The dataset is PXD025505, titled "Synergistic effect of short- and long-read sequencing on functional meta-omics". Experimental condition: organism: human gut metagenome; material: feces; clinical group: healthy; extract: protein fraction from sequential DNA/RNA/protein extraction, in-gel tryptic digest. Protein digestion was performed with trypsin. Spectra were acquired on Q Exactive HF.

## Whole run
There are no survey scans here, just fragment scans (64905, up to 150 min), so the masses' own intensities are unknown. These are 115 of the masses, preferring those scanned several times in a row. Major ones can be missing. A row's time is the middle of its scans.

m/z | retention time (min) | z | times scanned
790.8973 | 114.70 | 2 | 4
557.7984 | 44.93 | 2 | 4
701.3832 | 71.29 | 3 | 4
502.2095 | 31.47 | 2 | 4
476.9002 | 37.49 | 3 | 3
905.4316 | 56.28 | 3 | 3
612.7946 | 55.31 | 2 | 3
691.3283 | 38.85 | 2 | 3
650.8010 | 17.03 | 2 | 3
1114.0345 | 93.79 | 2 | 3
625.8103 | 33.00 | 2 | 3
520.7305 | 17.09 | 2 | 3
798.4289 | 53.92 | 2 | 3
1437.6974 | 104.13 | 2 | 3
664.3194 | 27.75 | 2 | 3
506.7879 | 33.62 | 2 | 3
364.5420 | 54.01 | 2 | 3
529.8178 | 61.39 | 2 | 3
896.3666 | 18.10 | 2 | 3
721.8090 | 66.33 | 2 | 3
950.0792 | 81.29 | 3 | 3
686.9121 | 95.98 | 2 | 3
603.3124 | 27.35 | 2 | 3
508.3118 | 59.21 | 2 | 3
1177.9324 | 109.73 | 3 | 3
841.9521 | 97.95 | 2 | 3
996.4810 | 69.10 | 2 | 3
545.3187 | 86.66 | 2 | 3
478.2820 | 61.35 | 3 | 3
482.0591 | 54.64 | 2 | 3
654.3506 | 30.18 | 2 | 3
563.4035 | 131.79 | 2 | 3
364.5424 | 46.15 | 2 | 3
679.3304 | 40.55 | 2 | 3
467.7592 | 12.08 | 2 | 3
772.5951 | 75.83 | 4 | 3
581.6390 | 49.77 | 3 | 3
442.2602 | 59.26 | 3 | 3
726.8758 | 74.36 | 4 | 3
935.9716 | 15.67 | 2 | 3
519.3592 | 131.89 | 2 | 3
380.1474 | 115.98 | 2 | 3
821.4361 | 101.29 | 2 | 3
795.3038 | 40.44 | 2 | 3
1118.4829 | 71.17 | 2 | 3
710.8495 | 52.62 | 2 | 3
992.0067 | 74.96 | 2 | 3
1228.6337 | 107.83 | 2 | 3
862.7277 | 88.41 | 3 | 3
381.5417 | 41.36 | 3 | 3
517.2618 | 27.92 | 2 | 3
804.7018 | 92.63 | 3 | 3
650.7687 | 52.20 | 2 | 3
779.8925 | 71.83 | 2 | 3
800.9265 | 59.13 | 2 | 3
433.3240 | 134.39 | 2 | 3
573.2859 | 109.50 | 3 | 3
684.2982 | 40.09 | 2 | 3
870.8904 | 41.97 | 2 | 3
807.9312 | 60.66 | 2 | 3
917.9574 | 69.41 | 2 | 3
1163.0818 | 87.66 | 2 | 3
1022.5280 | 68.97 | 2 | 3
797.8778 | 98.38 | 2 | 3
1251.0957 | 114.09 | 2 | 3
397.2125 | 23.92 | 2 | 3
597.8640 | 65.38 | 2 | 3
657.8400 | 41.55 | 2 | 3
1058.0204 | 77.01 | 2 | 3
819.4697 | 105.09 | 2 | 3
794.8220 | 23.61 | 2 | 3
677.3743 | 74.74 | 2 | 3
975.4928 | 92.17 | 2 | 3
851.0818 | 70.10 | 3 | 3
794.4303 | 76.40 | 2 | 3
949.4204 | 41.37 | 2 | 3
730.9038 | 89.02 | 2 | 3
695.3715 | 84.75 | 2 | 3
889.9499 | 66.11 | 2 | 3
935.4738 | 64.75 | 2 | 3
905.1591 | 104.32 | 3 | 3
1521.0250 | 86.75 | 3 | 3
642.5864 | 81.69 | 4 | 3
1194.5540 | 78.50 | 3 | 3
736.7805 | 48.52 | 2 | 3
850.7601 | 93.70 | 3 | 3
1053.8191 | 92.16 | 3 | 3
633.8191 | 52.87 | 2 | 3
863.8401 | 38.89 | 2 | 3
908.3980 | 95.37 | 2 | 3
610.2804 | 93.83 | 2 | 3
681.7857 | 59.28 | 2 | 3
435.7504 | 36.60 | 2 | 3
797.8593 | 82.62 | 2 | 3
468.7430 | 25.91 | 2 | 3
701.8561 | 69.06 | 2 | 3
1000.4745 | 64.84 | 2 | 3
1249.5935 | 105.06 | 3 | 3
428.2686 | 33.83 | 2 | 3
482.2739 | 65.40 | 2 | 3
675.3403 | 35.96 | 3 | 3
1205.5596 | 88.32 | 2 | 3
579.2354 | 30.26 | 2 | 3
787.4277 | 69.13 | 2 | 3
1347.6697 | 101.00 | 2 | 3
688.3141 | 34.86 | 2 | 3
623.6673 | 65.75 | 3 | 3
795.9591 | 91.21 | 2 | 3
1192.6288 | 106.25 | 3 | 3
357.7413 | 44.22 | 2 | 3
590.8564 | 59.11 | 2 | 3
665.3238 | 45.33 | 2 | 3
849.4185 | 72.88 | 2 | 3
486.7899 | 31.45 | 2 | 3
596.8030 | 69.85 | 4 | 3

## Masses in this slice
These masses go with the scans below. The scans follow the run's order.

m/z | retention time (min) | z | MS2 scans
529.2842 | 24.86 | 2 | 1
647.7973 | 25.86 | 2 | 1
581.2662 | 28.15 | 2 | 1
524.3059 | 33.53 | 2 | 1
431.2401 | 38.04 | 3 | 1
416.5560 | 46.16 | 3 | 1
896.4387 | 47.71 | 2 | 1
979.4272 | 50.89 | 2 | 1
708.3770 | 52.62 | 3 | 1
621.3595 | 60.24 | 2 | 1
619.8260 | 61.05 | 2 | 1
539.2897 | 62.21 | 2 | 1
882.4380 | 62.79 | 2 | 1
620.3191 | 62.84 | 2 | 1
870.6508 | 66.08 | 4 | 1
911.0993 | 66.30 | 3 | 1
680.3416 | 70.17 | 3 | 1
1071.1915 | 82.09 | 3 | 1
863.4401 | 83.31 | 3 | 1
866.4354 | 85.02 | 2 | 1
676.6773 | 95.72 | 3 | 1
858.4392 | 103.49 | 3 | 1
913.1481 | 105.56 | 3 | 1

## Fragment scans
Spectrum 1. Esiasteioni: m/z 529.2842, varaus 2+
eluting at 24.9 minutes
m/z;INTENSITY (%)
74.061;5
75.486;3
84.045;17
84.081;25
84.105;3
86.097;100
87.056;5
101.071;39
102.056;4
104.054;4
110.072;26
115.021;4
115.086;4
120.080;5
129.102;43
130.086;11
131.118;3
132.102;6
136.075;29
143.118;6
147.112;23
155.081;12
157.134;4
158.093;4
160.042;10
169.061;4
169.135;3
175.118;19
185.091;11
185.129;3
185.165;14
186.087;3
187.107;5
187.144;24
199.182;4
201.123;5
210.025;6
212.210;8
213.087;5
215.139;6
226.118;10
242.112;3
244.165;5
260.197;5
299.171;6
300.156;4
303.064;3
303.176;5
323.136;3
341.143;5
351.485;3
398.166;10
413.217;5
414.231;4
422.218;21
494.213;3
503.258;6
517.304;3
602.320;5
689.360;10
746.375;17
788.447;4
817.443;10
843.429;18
Candidate peptides:
* TIPGSVAEQR	confident, 99%
Peak identities:
y(1): 175.118
y(2): 303.176
y(4): 503.258
y(5): 602.320
y(6): 689.360
y(7): 746.375
y(8): 843.429
y(8)++: 422.218
b(2): 215.139
y(1)-NH3: 158.093
y(8)-H2O++: 413.217
a(1): 74.061
a(2): 187.144
int. PGS: 242.112
int. VAE: 300.156
imm E-H2O: 84.045
imm L/I: 86.097
imm Q: 101.071
imm E: 102.056

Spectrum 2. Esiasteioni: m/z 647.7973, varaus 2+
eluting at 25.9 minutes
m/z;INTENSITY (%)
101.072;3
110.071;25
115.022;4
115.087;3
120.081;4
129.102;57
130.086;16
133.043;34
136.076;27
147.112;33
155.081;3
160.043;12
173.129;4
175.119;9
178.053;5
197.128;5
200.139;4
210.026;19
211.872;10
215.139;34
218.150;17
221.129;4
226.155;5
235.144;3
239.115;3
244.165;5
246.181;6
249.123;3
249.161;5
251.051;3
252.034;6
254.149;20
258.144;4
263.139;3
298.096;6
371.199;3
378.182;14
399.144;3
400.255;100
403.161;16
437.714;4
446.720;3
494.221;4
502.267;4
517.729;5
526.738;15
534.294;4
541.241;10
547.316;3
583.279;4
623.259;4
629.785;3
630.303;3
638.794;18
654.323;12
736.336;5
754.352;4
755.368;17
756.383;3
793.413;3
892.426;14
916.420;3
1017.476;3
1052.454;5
Candidate peptides:
* EIC[+57.0215]HTLYC[+57.0215]AK	confident, 99%
Peak identities:
y(1): 147.112
y(2): 218.150
y(3): 378.182
y(4): 541.241
y(5): 654.323
y(6): 755.368
y(7): 892.426
y(7)++: 446.720
y(8): 1052.454
y(8)++: 526.738
y(9)++: 583.279
b(3): 403.161
b(6): 754.352
y(1)-H2O: 129.102
y(1)-NH3: 130.086
y(2)-H2O: 200.139
y(7)-H2O++: 437.714
y(8)-H2O++: 517.729
b(5)-H2O: 623.259
b(6)-H2O: 736.336
a(2): 215.139
prec-H2O++: 638.794
int. HT: 239.115
int. C[+57.0215]H: 298.096
int. C[+57.0215]HT: 399.144
imm H: 110.071
imm C(cam): 133.043
imm Y: 136.076

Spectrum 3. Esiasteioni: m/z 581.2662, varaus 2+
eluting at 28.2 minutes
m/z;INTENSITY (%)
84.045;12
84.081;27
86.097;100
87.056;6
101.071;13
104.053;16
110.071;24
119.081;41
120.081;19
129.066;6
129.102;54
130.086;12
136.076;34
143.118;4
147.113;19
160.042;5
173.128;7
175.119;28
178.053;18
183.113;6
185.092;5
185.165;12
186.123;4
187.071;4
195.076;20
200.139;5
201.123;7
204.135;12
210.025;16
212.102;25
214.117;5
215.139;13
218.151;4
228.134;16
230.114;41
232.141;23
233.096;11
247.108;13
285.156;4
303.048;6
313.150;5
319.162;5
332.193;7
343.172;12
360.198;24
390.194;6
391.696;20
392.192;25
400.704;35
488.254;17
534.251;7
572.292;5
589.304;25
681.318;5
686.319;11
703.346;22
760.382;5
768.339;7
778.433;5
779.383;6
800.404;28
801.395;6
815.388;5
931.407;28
Candidate peptides:
* TQYSFSDNAK via the M+1 peak	confident, 99%
Peak identities:
y(1): 147.113
y(2): 218.151
y(3): 332.193
y(5): 534.251
y(6): 681.318
y(8): 931.407
b(2): 230.114
y(1)-H2O: 129.102
y(1)-NH3: 130.086
y(2)-H2O: 200.139
y(2)-NH3: 201.123
b(2)-H2O: 212.102
imm Q-NH3: 84.045
imm K-NH3: 84.081
imm N: 87.056
imm Q: 101.071
imm F: 120.081
imm Y: 136.076

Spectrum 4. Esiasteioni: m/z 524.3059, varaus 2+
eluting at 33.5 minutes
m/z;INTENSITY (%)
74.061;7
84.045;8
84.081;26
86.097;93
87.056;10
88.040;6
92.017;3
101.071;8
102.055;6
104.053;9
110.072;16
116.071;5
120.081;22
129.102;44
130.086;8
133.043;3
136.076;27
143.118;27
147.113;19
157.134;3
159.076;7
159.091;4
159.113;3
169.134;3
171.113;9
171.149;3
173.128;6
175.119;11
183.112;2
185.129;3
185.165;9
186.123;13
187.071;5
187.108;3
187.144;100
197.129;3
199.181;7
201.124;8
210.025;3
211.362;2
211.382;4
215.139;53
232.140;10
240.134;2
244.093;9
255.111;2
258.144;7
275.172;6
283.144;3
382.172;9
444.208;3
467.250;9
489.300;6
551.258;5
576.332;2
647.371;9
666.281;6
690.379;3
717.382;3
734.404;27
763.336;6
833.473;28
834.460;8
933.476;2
Candidate peptides:
* TLVSASTLQK	confident, 99%
Peak identities:
y(1): 147.113
y(2): 275.172
y(4): 489.300
y(5): 576.332
y(6): 647.371
y(7): 734.404
y(8): 833.473
b(2): 215.139
y(1)-H2O: 129.102
y(1)-NH3: 130.086
y(2)-NH3: 258.144
y(7)-NH3: 717.382
b(2)-H2O: 197.129
a(1): 74.061
a(2): 187.144
int. SA: 159.076
int. VS-CO: 159.113
int. VS: 187.108
imm Q-NH3: 84.045
imm K-NH3: 84.081
imm L/I: 86.097
imm Q: 101.071

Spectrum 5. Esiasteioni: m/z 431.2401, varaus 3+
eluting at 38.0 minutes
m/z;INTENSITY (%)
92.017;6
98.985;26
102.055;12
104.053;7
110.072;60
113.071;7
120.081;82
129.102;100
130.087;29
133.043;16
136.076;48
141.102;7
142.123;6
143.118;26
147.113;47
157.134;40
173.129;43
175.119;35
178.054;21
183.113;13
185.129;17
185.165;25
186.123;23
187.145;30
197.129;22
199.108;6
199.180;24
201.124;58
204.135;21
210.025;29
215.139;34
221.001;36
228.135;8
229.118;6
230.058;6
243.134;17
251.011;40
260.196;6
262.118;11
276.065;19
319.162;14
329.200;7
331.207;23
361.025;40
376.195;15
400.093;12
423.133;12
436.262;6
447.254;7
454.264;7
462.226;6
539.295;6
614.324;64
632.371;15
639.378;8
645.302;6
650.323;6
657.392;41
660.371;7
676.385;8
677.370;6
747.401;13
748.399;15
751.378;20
Candidate peptides:
* ITLNVHPADGVR	possible, 55%
* anything else	possible, 45%
Peak identities:
y(1): 175.119
y(3): 331.207
y(6): 614.324
y(7): 751.378
y(7)++: 376.195
y(10)++: 539.295
b(2): 215.139
b(2)-H2O: 197.129
a(2): 187.145
imm H: 110.072
Apparently also in the isolation window: C[+57.0215]DFNVPLKDGK [z=3] - y(1) 147.113, y(2) 204.135, b(2) 276.065, y(3) 319.162, b(3) 423.133, y(4) 447.254, y(6) 657.392

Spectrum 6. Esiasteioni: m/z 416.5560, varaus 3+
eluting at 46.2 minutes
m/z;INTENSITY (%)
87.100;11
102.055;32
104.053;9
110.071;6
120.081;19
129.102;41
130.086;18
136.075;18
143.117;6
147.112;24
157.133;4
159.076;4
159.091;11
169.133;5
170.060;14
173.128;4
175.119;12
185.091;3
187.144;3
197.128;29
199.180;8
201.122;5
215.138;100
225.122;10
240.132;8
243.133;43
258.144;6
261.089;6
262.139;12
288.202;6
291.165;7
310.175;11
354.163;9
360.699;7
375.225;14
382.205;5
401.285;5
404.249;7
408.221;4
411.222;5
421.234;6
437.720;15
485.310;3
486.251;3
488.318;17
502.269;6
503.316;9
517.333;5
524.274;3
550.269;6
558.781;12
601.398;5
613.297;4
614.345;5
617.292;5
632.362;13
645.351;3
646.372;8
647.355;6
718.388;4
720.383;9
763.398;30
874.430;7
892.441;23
Candidate peptides:
* LELEMEKLDK	confident, 99%
Peak identities:
y(1): 147.112
y(2): 262.139
y(3): 375.225
y(4): 503.316
y(5): 632.362
y(6): 763.398
y(6)++: 382.205
y(7): 892.441
b(2): 243.133
y(1)-H2O: 129.102
y(1)-NH3: 130.086
y(4)-H2O: 485.310
y(5)-H2O: 614.345
y(7)-H2O: 874.430
y(7)-H2O++: 437.720
y(9)-H2O++: 558.781
b(2)-H2O: 225.122
a(2): 215.138
int. EK-H2O: 240.132
int. EK: 258.144
int. EM: 261.089
int. EKLD: 486.251
int. MEKL: 502.269
imm E: 102.055
imm M: 104.053

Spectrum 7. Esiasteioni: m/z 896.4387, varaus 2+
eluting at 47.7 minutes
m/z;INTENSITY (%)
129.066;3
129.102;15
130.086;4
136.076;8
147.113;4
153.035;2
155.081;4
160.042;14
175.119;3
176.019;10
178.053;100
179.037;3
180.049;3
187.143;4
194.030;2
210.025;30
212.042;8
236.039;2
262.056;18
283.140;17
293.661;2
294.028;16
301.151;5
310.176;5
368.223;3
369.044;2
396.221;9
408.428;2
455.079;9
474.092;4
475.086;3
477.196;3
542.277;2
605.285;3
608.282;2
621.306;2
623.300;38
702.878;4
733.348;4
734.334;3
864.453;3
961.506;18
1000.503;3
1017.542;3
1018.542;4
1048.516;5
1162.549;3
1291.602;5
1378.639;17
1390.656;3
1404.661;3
Candidate peptides:
* AGATISENSPIQPTDYK	confident, 99%
Peak identities:
y(1): 147.113
y(2): 310.176
y(5): 623.300
y(7): 864.453
y(8): 961.506
y(9): 1048.516
y(11): 1291.602
y(12): 1378.639
b(2): 129.066
b(4): 301.151
y(1)-H2O: 129.102
y(1)-NH3: 130.086
y(5)-H2O: 605.285
y(6)-H2O: 733.348
y(6)-NH3: 734.334
b(4)-H2O: 283.140
b(5)-H2O: 396.221
int. PTDY: 477.196
imm Y: 136.076

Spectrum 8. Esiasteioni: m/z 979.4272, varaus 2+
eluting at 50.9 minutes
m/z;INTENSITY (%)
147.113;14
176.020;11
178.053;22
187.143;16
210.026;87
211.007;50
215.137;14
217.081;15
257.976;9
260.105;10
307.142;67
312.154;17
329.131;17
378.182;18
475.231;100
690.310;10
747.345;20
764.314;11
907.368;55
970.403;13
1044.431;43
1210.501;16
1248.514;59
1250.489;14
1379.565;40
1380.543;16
Candidate peptides:
* LTDTFMGFHC[+57.0215]GNTPAC[+57.0215]K via the M+1 peak	confident, 99%
Peak identities:
y(1): 147.113
y(2): 307.142
y(3): 378.182
y(4): 475.231
y(6): 690.310
y(7): 747.345
y(8): 907.368
y(9): 1044.431
y(11): 1248.514
y(12): 1379.565
b(2): 215.137
b(10): 1210.501
b(3)-H2O: 312.154
a(2): 187.143
prec-NH3++: 970.403
int. TD: 217.081

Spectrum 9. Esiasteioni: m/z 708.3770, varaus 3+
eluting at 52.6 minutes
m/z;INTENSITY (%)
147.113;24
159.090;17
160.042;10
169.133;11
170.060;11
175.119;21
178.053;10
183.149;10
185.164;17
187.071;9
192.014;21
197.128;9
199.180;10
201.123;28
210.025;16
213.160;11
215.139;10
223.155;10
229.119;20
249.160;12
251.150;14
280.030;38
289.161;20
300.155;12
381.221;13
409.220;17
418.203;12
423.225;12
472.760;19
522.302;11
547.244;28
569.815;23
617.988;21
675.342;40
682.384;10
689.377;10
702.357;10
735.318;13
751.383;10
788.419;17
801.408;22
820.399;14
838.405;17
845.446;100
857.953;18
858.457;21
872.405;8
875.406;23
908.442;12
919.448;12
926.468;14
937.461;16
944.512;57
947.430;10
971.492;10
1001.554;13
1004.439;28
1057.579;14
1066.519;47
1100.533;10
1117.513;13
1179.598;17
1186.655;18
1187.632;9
Candidate peptides: no confident match

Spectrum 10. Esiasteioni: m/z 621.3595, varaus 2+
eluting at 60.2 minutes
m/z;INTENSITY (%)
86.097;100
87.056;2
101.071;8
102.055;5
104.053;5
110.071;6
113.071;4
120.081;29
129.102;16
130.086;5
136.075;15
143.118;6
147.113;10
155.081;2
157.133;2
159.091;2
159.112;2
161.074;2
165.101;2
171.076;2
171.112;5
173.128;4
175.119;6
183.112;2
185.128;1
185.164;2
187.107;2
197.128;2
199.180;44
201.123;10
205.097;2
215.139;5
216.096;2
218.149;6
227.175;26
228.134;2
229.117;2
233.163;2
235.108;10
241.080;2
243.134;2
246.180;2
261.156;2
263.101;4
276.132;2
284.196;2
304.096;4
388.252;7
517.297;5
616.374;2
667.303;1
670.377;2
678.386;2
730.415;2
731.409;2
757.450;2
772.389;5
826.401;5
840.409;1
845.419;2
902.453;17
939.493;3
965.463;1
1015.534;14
Candidate peptides:
* LLLGDNVEGIAK	confident, 99%
Peak identities:
y(1): 147.113
y(2): 218.149
y(4): 388.252
y(5): 517.297
y(6): 616.374
y(7): 730.415
y(9): 902.453
y(10): 1015.534
b(2): 227.175
y(1)-H2O: 129.102
y(1)-NH3: 130.086
y(2)-NH3: 201.123
a(2): 199.180
int. LG-CO: 143.118
int. IA-CO: 157.133
int. LG: 171.112
int. IA: 185.128
int. VE: 229.117
int. LLG: 284.196
imm L/I: 86.097
imm N: 87.056
imm E: 102.055

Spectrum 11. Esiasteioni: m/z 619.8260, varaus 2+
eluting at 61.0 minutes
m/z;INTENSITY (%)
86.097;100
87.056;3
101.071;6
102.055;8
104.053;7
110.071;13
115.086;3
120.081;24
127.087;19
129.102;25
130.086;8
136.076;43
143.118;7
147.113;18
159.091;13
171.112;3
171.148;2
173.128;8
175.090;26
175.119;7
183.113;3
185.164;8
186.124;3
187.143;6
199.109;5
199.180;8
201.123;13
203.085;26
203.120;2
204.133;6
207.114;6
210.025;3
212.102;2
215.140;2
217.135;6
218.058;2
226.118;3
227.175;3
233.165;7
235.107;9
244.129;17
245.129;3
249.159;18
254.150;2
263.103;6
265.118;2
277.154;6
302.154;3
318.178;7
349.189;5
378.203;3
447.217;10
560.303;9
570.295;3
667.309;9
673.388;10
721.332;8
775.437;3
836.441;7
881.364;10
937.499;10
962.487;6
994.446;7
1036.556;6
Candidate peptides:
* AMVTYLLENGK	confident, 99%
Peak identities:
y(1): 147.113
y(2): 204.133
y(3): 318.178
y(4): 447.217
y(5): 560.303
y(6): 673.388
y(7): 836.441
y(8): 937.499
y(9): 1036.556
b(2): 203.085
b(3): 302.154
y(1)-H2O: 129.102
y(1)-NH3: 130.086
y(2)-H2O: 186.124
a(2): 175.090
int. VT-CO: 173.128
int. VT-H2O: 183.113
int. LL-CO: 199.180
int. VT: 201.123
int. LL: 227.175
int. YL-CO: 249.159
int. TY: 265.118
int. YL: 277.154
int. TYL: 378.203
imm L/I: 86.097
imm N: 87.056
imm E: 102.055
imm M: 104.053
imm Y: 136.076

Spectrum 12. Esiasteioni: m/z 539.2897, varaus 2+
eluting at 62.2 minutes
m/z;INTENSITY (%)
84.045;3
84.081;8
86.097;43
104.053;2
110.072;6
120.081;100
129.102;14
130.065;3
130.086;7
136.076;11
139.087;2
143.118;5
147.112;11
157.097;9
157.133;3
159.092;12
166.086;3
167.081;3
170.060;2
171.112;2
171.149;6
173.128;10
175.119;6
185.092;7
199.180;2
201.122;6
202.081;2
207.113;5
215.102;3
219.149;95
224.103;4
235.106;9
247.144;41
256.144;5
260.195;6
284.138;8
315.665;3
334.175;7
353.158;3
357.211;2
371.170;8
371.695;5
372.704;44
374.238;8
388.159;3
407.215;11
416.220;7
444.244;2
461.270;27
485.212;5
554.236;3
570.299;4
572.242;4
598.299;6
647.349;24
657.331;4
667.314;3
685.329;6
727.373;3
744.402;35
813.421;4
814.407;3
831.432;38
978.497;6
Candidate peptides:
* VFSPWSNLK	confident, 99%
Peak identities:
y(1): 147.112
y(2): 260.195
y(3): 374.238
y(4): 461.270
y(5): 647.349
y(6): 744.402
y(6)++: 372.704
y(7): 831.432
y(7)++: 416.220
y(8): 978.497
b(2): 247.144
b(3): 334.175
y(1)-H2O: 129.102
y(1)-NH3: 130.086
y(3)-NH3: 357.211
y(4)-NH3: 444.244
y(5)-NH3++: 315.665
y(6)-NH3: 727.373
y(7)-H2O: 813.421
y(7)-NH3: 814.407
y(7)-H2O++: 407.215
a(2): 219.149
int. SP-CO: 157.097
int. SP-H2O: 167.081
int. SP: 185.092
int. SN: 202.081
int. FS-CO: 207.113
int. FS: 235.106
int. PW-CO: 256.144
int. PW: 284.138
int. SPW-H2O: 353.158
int. SPW: 371.170
int. WSN: 388.159
int. PWSN: 485.212
int. PWSNL: 598.299
imm K-NH3: 84.081
imm L/I: 86.097
imm F: 120.081
imm W: 159.092

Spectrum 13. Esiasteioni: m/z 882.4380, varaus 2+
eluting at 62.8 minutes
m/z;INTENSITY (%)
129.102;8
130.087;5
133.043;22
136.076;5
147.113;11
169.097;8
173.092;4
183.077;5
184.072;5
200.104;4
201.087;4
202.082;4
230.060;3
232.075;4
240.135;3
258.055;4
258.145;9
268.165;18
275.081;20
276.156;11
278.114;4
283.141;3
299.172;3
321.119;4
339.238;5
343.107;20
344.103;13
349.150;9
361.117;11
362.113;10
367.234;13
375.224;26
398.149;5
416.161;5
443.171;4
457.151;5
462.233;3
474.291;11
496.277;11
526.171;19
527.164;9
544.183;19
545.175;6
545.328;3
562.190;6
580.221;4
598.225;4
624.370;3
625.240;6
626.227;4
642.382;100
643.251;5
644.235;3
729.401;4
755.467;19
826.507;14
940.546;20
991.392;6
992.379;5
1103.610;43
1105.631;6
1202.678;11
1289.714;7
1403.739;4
Candidate peptides:
* EAC[+57.0215]NSVYNALPAVVEK	confident, 99%
Peak identities:
y(1): 147.113
y(2): 276.156
y(3): 375.224
y(4): 474.291
y(5): 545.328
y(6): 642.382
y(7): 755.467
y(8): 826.507
y(9): 940.546
y(10): 1103.610
y(11): 1202.678
y(12): 1289.714
b(2): 201.087
b(3): 361.117
b(5): 562.190
y(1)-H2O: 129.102
y(1)-NH3: 130.087
y(2)-H2O: 258.145
y(6)-H2O: 624.370
b(2)-H2O: 183.077
b(3)-H2O: 343.107
b(4)-H2O: 457.151
b(5)-H2O: 544.183
b(6)-H2O: 643.251
b(6)-NH3: 644.235
b(9)-H2O: 991.392
b(9)-NH3: 992.379
a(2): 173.092
int. PA: 169.097
int. NS-H2O: 184.072
int. NS: 202.082
int. AC[+57.0215]: 232.075
int. PAV: 268.165
int. C[+57.0215]N: 275.081
int. YN: 278.114
int. NAL: 299.172
int. C[+57.0215]NS-H2O: 344.103
int. YNA: 349.150
int. C[+57.0215]NS: 362.113
int. PAVV: 367.234
int. YNAL: 462.233
int. PAVVE: 496.277
imm C(cam): 133.043
imm Y: 136.076

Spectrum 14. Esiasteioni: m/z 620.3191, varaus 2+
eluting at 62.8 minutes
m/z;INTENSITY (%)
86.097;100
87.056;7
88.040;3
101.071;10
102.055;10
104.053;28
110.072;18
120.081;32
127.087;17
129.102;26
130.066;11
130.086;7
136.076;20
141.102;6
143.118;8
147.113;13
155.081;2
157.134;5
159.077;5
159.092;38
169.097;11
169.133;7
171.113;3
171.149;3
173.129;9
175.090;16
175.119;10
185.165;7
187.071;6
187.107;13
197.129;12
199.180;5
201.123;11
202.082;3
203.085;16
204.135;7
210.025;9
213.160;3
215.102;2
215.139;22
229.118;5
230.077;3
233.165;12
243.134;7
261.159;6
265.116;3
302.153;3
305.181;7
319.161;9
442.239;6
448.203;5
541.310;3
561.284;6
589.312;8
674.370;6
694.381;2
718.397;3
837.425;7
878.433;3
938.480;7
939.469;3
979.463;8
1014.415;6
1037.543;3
Against scan 11, this peptide measures about 0.99 Da heavier. Recurring here: that scan's b(2), b(3), y(1) and y(2). Shifted by that mass: scan 11's y(3) to 319.161, y(4) to 448.203, y(5) to 561.284, y(6) to 674.370, y(7) to 837.425.
Candidate peptides:
* AMVTYLLEN[+0.9840]GK	confident, 99%
Peak identities:
y(1): 147.113
y(2): 204.135
y(3): 319.161
y(4): 448.203
y(5): 561.284
y(6): 674.370
y(7): 837.425
y(8): 938.480
y(9): 1037.543
b(2): 203.085
b(3): 302.153
y(1)-H2O: 129.102
y(1)-NH3: 130.086
y(2)-NH3: 187.107
a(2): 175.090
imm L/I: 86.097
imm E: 102.055
imm M: 104.053
imm Y: 136.076

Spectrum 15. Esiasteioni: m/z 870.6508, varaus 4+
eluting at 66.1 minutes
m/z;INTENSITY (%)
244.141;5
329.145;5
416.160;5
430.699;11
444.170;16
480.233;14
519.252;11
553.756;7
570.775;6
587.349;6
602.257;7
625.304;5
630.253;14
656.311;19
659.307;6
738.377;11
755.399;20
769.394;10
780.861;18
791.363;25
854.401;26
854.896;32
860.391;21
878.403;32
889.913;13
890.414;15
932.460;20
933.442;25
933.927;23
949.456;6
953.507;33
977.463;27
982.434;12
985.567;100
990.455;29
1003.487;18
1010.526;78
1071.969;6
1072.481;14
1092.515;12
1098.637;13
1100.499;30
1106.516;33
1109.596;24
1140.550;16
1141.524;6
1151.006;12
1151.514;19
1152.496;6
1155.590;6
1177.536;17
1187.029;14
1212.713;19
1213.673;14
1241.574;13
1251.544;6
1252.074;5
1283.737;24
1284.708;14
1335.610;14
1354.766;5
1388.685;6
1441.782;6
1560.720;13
Candidate peptides:
* SRPTYGESVEATGYNSAFGDFTHAYLHNTER via the M+2 peak	probable, 85%
* SRPTYGESVEATGYN[+0.9840]SAFGDFTHAYLHNTER via the M+1 peak	unlikely, 10%
Peak identities for the leading candidate:
y(4): 519.252
y(5): 656.311
y(6): 769.394
y(7): 932.460
y(8): 1003.487
y(9): 1140.550
y(9)++: 570.775
y(11): 1388.685
y(13): 1560.720
y(13)++: 780.861
y(14)++: 854.401
y(15)++: 889.913
y(16)++: 933.442
y(17)++: 990.455
y(18)++: 1071.969
y(19)++: 1100.499
y(20)++: 1151.006
b(2): 244.141
b(7): 791.363
b(8): 878.403
b(9): 977.463
b(10): 1106.516
b(10)++: 553.756
b(11): 1177.536
b(13): 1335.610
b(8)-H2O: 860.391
b(8)-H2O++: 430.699
b(9)-H2O++: 480.233
b(13)-H2O++: 659.307
y(14)++ isotope: 854.896
y(15)++ isotope: 890.414
y(20)++ isotope: 1151.514

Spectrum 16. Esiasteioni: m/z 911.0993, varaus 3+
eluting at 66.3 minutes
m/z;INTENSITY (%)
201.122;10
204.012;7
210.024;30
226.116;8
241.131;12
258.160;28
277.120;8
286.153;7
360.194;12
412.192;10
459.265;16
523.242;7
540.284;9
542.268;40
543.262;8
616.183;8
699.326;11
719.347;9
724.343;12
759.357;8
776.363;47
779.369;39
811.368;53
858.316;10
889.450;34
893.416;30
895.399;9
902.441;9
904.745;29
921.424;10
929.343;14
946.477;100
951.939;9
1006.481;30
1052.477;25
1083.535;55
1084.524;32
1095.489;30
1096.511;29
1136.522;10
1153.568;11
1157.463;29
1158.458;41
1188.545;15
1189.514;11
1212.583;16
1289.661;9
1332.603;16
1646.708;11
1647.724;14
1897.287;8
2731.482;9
Candidate peptides:
* KGPAWSNSLFEDNAEHGLGMEVGQR via the M+2 peak	probable, 90%
Peak identities:
y(3): 360.194
y(4): 459.265
y(6): 719.347
y(7): 776.363
y(8): 889.450
y(9): 946.477
y(10): 1083.535
y(10)++: 542.268
y(11): 1212.583
y(13)++: 699.326
y(20)++: 1095.489
y(21)++: 1188.545
b(5): 540.284
b(12): 1332.603
b(14)++: 759.357
b(15): 1646.708
y(2)-NH3: 286.153
b(7)-NH3: 724.343
b(8)-NH3: 811.368
prec-NH3+++: 904.745
int. SL: 201.122
int. GPA: 226.116
b(15) isotope: 1647.724

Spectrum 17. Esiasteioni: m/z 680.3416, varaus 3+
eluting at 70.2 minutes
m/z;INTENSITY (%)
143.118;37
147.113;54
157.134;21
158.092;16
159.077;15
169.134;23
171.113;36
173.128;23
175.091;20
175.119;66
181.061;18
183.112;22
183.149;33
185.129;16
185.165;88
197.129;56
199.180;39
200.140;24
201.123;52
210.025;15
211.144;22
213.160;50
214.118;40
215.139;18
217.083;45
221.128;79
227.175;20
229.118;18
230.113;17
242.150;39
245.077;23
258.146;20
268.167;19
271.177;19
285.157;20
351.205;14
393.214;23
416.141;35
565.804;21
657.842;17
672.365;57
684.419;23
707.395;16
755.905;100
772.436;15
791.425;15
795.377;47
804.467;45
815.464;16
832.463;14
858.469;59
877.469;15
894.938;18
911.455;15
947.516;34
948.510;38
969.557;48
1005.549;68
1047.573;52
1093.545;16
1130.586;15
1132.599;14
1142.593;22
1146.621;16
Candidate peptides:
* DENGLPVATHFSVPTEGLR	probable, 90%
Peak identities:
y(1): 175.119
y(6): 672.365
y(8): 858.469
y(10): 1142.593
y(12)++: 657.842
y(14)++: 755.905
b(2): 245.077
b(4): 416.141
y(1)-NH3: 158.092
y(2)-NH3: 271.177
a(2): 217.083
int. GLP: 268.167
int. NGL: 285.157

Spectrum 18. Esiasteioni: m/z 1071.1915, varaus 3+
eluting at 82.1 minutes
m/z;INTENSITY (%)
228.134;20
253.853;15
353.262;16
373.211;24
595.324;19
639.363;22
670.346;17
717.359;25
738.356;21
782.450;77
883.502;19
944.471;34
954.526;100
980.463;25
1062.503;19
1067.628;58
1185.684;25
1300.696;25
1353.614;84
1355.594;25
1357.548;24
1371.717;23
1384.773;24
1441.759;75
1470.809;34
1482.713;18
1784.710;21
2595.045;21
Candidate peptides:
* NIASEYGAYNIQC[+57.0215]N[+0.9840]GIGPGYIATPQTAPLR via the M+1 peak	possible, 45%
* NIASEYGAYN[+0.9840]IQC[+57.0215]NGIGPGYIATPQTAPLR via the M+1 peak	unlikely, 10%
* anything else	possible, 45%
Peak identities for the leading candidate:
y(7): 782.450
y(8): 883.502
y(9): 954.526
y(10): 1067.628
y(13): 1384.773
y(14): 1441.759
b(2): 228.134

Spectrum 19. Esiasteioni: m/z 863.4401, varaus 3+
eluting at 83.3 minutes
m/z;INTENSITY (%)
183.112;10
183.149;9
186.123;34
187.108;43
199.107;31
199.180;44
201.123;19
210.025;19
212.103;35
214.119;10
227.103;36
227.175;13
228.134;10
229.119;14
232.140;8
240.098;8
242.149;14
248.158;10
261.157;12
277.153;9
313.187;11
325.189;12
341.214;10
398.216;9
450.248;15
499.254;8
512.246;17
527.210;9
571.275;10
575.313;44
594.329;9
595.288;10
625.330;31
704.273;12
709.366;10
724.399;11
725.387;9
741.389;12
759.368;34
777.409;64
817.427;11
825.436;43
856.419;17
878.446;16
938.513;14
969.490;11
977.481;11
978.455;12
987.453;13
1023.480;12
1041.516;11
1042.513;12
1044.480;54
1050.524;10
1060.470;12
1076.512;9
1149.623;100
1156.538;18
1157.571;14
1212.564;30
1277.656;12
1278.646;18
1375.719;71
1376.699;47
Candidate peptides:
* FLHTLEDMGPAPEPNLTVLYSSR via the M+1 peak	confident, 99%
Peak identities:
y(4): 512.246
y(5): 625.330
y(6): 724.399
y(7): 825.436
y(8): 938.513
y(10): 1149.623
y(10)++: 575.313
y(11): 1278.646
y(12): 1375.719
b(2): 261.157
b(3): 398.216
b(6): 741.389
b(7): 856.419
b(8): 987.453
b(9): 1044.480
b(10)++: 571.275
b(11): 1212.564
b(5)-H2O: 594.329
b(14)-H2O++: 759.368
int. TV-H2O: 183.112
int. PE-CO: 199.107
int. TV: 201.123
int. PN: 212.103
int. PE: 227.103
int. NL: 228.134
int. LY: 277.153

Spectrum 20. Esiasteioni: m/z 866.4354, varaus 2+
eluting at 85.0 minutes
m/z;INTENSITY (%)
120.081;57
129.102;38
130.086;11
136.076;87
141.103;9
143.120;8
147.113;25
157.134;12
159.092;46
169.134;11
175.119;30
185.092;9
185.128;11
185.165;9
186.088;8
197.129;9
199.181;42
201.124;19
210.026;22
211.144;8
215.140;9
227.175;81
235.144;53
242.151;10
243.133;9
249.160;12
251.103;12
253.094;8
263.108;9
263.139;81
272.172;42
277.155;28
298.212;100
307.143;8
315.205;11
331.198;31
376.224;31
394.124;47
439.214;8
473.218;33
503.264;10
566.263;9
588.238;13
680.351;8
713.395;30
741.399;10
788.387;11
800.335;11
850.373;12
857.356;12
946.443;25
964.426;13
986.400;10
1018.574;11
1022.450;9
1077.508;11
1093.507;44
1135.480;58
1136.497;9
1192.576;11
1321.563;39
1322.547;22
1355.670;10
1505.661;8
Candidate peptides:
* YVLYVFGTDLNDPSK via the M+1 peak	confident, 99%
Peak identities:
y(1): 147.113
y(3): 331.198
y(7): 788.387
y(9): 946.443
y(10): 1093.507
y(11): 1192.576
y(12): 1355.670
b(2): 263.139
b(3): 376.224
y(1)-H2O: 129.102
y(1)-NH3: 130.086
a(2): 235.144
imm F: 120.081
imm Y: 136.076

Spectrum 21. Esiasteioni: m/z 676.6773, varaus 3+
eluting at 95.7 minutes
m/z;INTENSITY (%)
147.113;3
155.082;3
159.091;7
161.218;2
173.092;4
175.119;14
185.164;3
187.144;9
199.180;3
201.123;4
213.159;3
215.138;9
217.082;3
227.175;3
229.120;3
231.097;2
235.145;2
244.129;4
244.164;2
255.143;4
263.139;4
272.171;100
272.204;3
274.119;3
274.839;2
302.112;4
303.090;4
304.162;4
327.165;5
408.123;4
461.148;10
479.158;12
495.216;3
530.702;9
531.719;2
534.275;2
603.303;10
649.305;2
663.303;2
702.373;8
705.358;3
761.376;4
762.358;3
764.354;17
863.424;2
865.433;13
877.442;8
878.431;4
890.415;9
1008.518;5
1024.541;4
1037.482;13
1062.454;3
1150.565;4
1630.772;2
Candidate peptides:
* FKDQEIEFIITEFDPR via the M+1 peak	confident, 99%
Peak identities:
y(1): 175.119
y(2): 272.171
y(4): 534.275
y(5): 663.303
y(6): 764.354
y(7): 877.442
b(6): 761.376
b(7): 890.415
b(8): 1037.482
b(9): 1150.565
b(14)++: 878.431
y(2)-NH3: 255.143
int. IT-CO: 187.144
int. II-CO: 199.180
int. IT: 215.138
int. II: 227.175
int. TE: 231.097
int. KD: 244.129

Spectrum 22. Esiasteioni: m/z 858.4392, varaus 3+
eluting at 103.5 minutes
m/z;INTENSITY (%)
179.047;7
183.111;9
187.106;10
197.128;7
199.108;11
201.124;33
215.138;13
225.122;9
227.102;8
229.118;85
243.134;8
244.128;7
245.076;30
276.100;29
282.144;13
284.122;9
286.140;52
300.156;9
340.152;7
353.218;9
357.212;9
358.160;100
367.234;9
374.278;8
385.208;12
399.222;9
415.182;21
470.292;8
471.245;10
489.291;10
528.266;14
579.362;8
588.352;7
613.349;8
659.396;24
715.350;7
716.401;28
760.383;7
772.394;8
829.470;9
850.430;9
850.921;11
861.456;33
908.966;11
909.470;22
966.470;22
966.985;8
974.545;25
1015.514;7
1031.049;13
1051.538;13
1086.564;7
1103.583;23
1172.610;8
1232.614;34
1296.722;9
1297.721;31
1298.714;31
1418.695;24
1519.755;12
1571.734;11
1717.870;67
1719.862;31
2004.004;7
Candidate peptides:
* LDELGIDVPTTWEELSDAVDKVK via the M+1 peak	confident, 99%
Peak identities:
y(3): 374.278
y(6): 659.396
y(8): 861.456
y(9): 974.545
y(10): 1103.583
y(11): 1232.614
y(12): 1418.695
y(13): 1519.755
y(13)++: 760.383
y(15): 1717.870
y(16)++: 908.966
y(17)++: 966.470
y(19)++: 1051.538
y(21)++: 1172.610
b(2): 229.118
b(3): 358.160
b(4): 471.245
b(5): 528.266
y(10)-NH3: 1086.564
y(15)-H2O++: 850.430
y(15)-NH3++: 850.921
b(3)-H2O: 340.152
a(2): 201.124
int. VP: 197.128
int. PT: 199.108
int. EL-CO: 215.138
int. EL-H2O: 225.122
int. EL: 243.134
int. DK: 244.128
int. DE: 245.076
int. ELG-H2O: 282.144
int. GID: 286.140
int. ELG: 300.156
int. GIDV: 385.208
int. LGID: 399.222
int. DELG: 415.182
y(16)++ isotope: 909.470

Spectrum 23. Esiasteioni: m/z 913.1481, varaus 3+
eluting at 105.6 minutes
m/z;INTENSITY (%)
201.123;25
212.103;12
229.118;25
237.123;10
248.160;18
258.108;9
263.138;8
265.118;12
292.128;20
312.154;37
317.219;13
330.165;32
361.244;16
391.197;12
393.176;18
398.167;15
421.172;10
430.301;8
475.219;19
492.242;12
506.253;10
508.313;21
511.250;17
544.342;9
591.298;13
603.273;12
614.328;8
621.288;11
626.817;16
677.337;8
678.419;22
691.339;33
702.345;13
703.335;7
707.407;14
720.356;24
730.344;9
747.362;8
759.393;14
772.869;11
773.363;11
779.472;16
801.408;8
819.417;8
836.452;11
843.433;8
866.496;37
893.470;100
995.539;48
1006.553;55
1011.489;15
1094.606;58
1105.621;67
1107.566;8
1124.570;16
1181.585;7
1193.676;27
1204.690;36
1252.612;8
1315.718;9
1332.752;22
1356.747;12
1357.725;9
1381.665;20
Candidate peptides:
* NPADLKWDAIGAEYVVESTGLFLTK	probable, 90%
Peak identities:
y(2): 248.160
y(3): 361.244
y(4): 508.313
y(6): 678.419
y(7): 779.472
y(8): 866.496
y(9): 995.539
y(10): 1094.606
y(11): 1193.676
y(12): 1356.747
b(2): 212.103
b(4): 398.167
b(5): 511.250
b(9): 1011.489
b(9)++: 506.253
b(10): 1124.570
b(11): 1181.585
b(11)++: 591.298
b(12)++: 626.817
b(13): 1381.665
b(13)++: 691.339
b(14)++: 772.869
int. GAE: 258.108
int. GAEY: 421.172
Apparently also in the isolation window: DLTYQVVLGEYNLAVK [z=2] - b(2) 229.118, y(3) 317.219, b(3) 330.165, y(4) 430.301, y(5) 544.342, b(5) 621.288, y(6) 707.407, b(6) 720.356, y(7) 836.452, y(8) 893.470, y(9) 1006.553, y(10) 1105.621, y(11) 1204.690, y(12) 1332.752

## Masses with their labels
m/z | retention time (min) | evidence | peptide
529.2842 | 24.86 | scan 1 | TIPGSVAEQR
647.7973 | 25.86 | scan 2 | EIC[+57.0215]HTLYC[+57.0215]AK
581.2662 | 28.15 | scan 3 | TQYSFSDNAK via the M+1 peak
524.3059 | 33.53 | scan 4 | TLVSASTLQK
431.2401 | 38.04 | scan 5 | ITLNVHPADGVR (uncertain)
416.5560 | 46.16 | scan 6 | LELEMEKLDK
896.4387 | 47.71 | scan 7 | AGATISENSPIQPTDYK
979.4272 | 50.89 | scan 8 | LTDTFMGFHC[+57.0215]GNTPAC[+57.0215]K via the M+1 peak
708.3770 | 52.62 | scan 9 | unknown
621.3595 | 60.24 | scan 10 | LLLGDNVEGIAK
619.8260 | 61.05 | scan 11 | AMVTYLLENGK
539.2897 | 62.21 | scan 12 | VFSPWSNLK
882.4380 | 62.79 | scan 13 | EAC[+57.0215]NSVYNALPAVVEK
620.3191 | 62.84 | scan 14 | AMVTYLLEN[+0.9840]GK
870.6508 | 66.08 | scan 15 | SRPTYGESVEATGYNSAFGDFTHAYLHNTER via the M+2 peak
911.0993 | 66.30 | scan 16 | KGPAWSNSLFEDNAEHGLGMEVGQR via the M+2 peak
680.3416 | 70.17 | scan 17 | DENGLPVATHFSVPTEGLR
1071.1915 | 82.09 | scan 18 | NIASEYGAYNIQC[+57.0215]N[+0.9840]GIGPGYIATPQTAPLR via the M+1 peak (only a guess)
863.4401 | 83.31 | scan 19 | FLHTLEDMGPAPEPNLTVLYSSR via the M+1 peak
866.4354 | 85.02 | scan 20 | YVLYVFGTDLNDPSK via the M+1 peak
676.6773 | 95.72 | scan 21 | FKDQEIEFIITEFDPR via the M+1 peak
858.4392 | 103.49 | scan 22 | LDELGIDVPTTWEELSDAVDKVK via the M+1 peak
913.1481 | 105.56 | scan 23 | NPADLKWDAIGAEYVVESTGLFLTK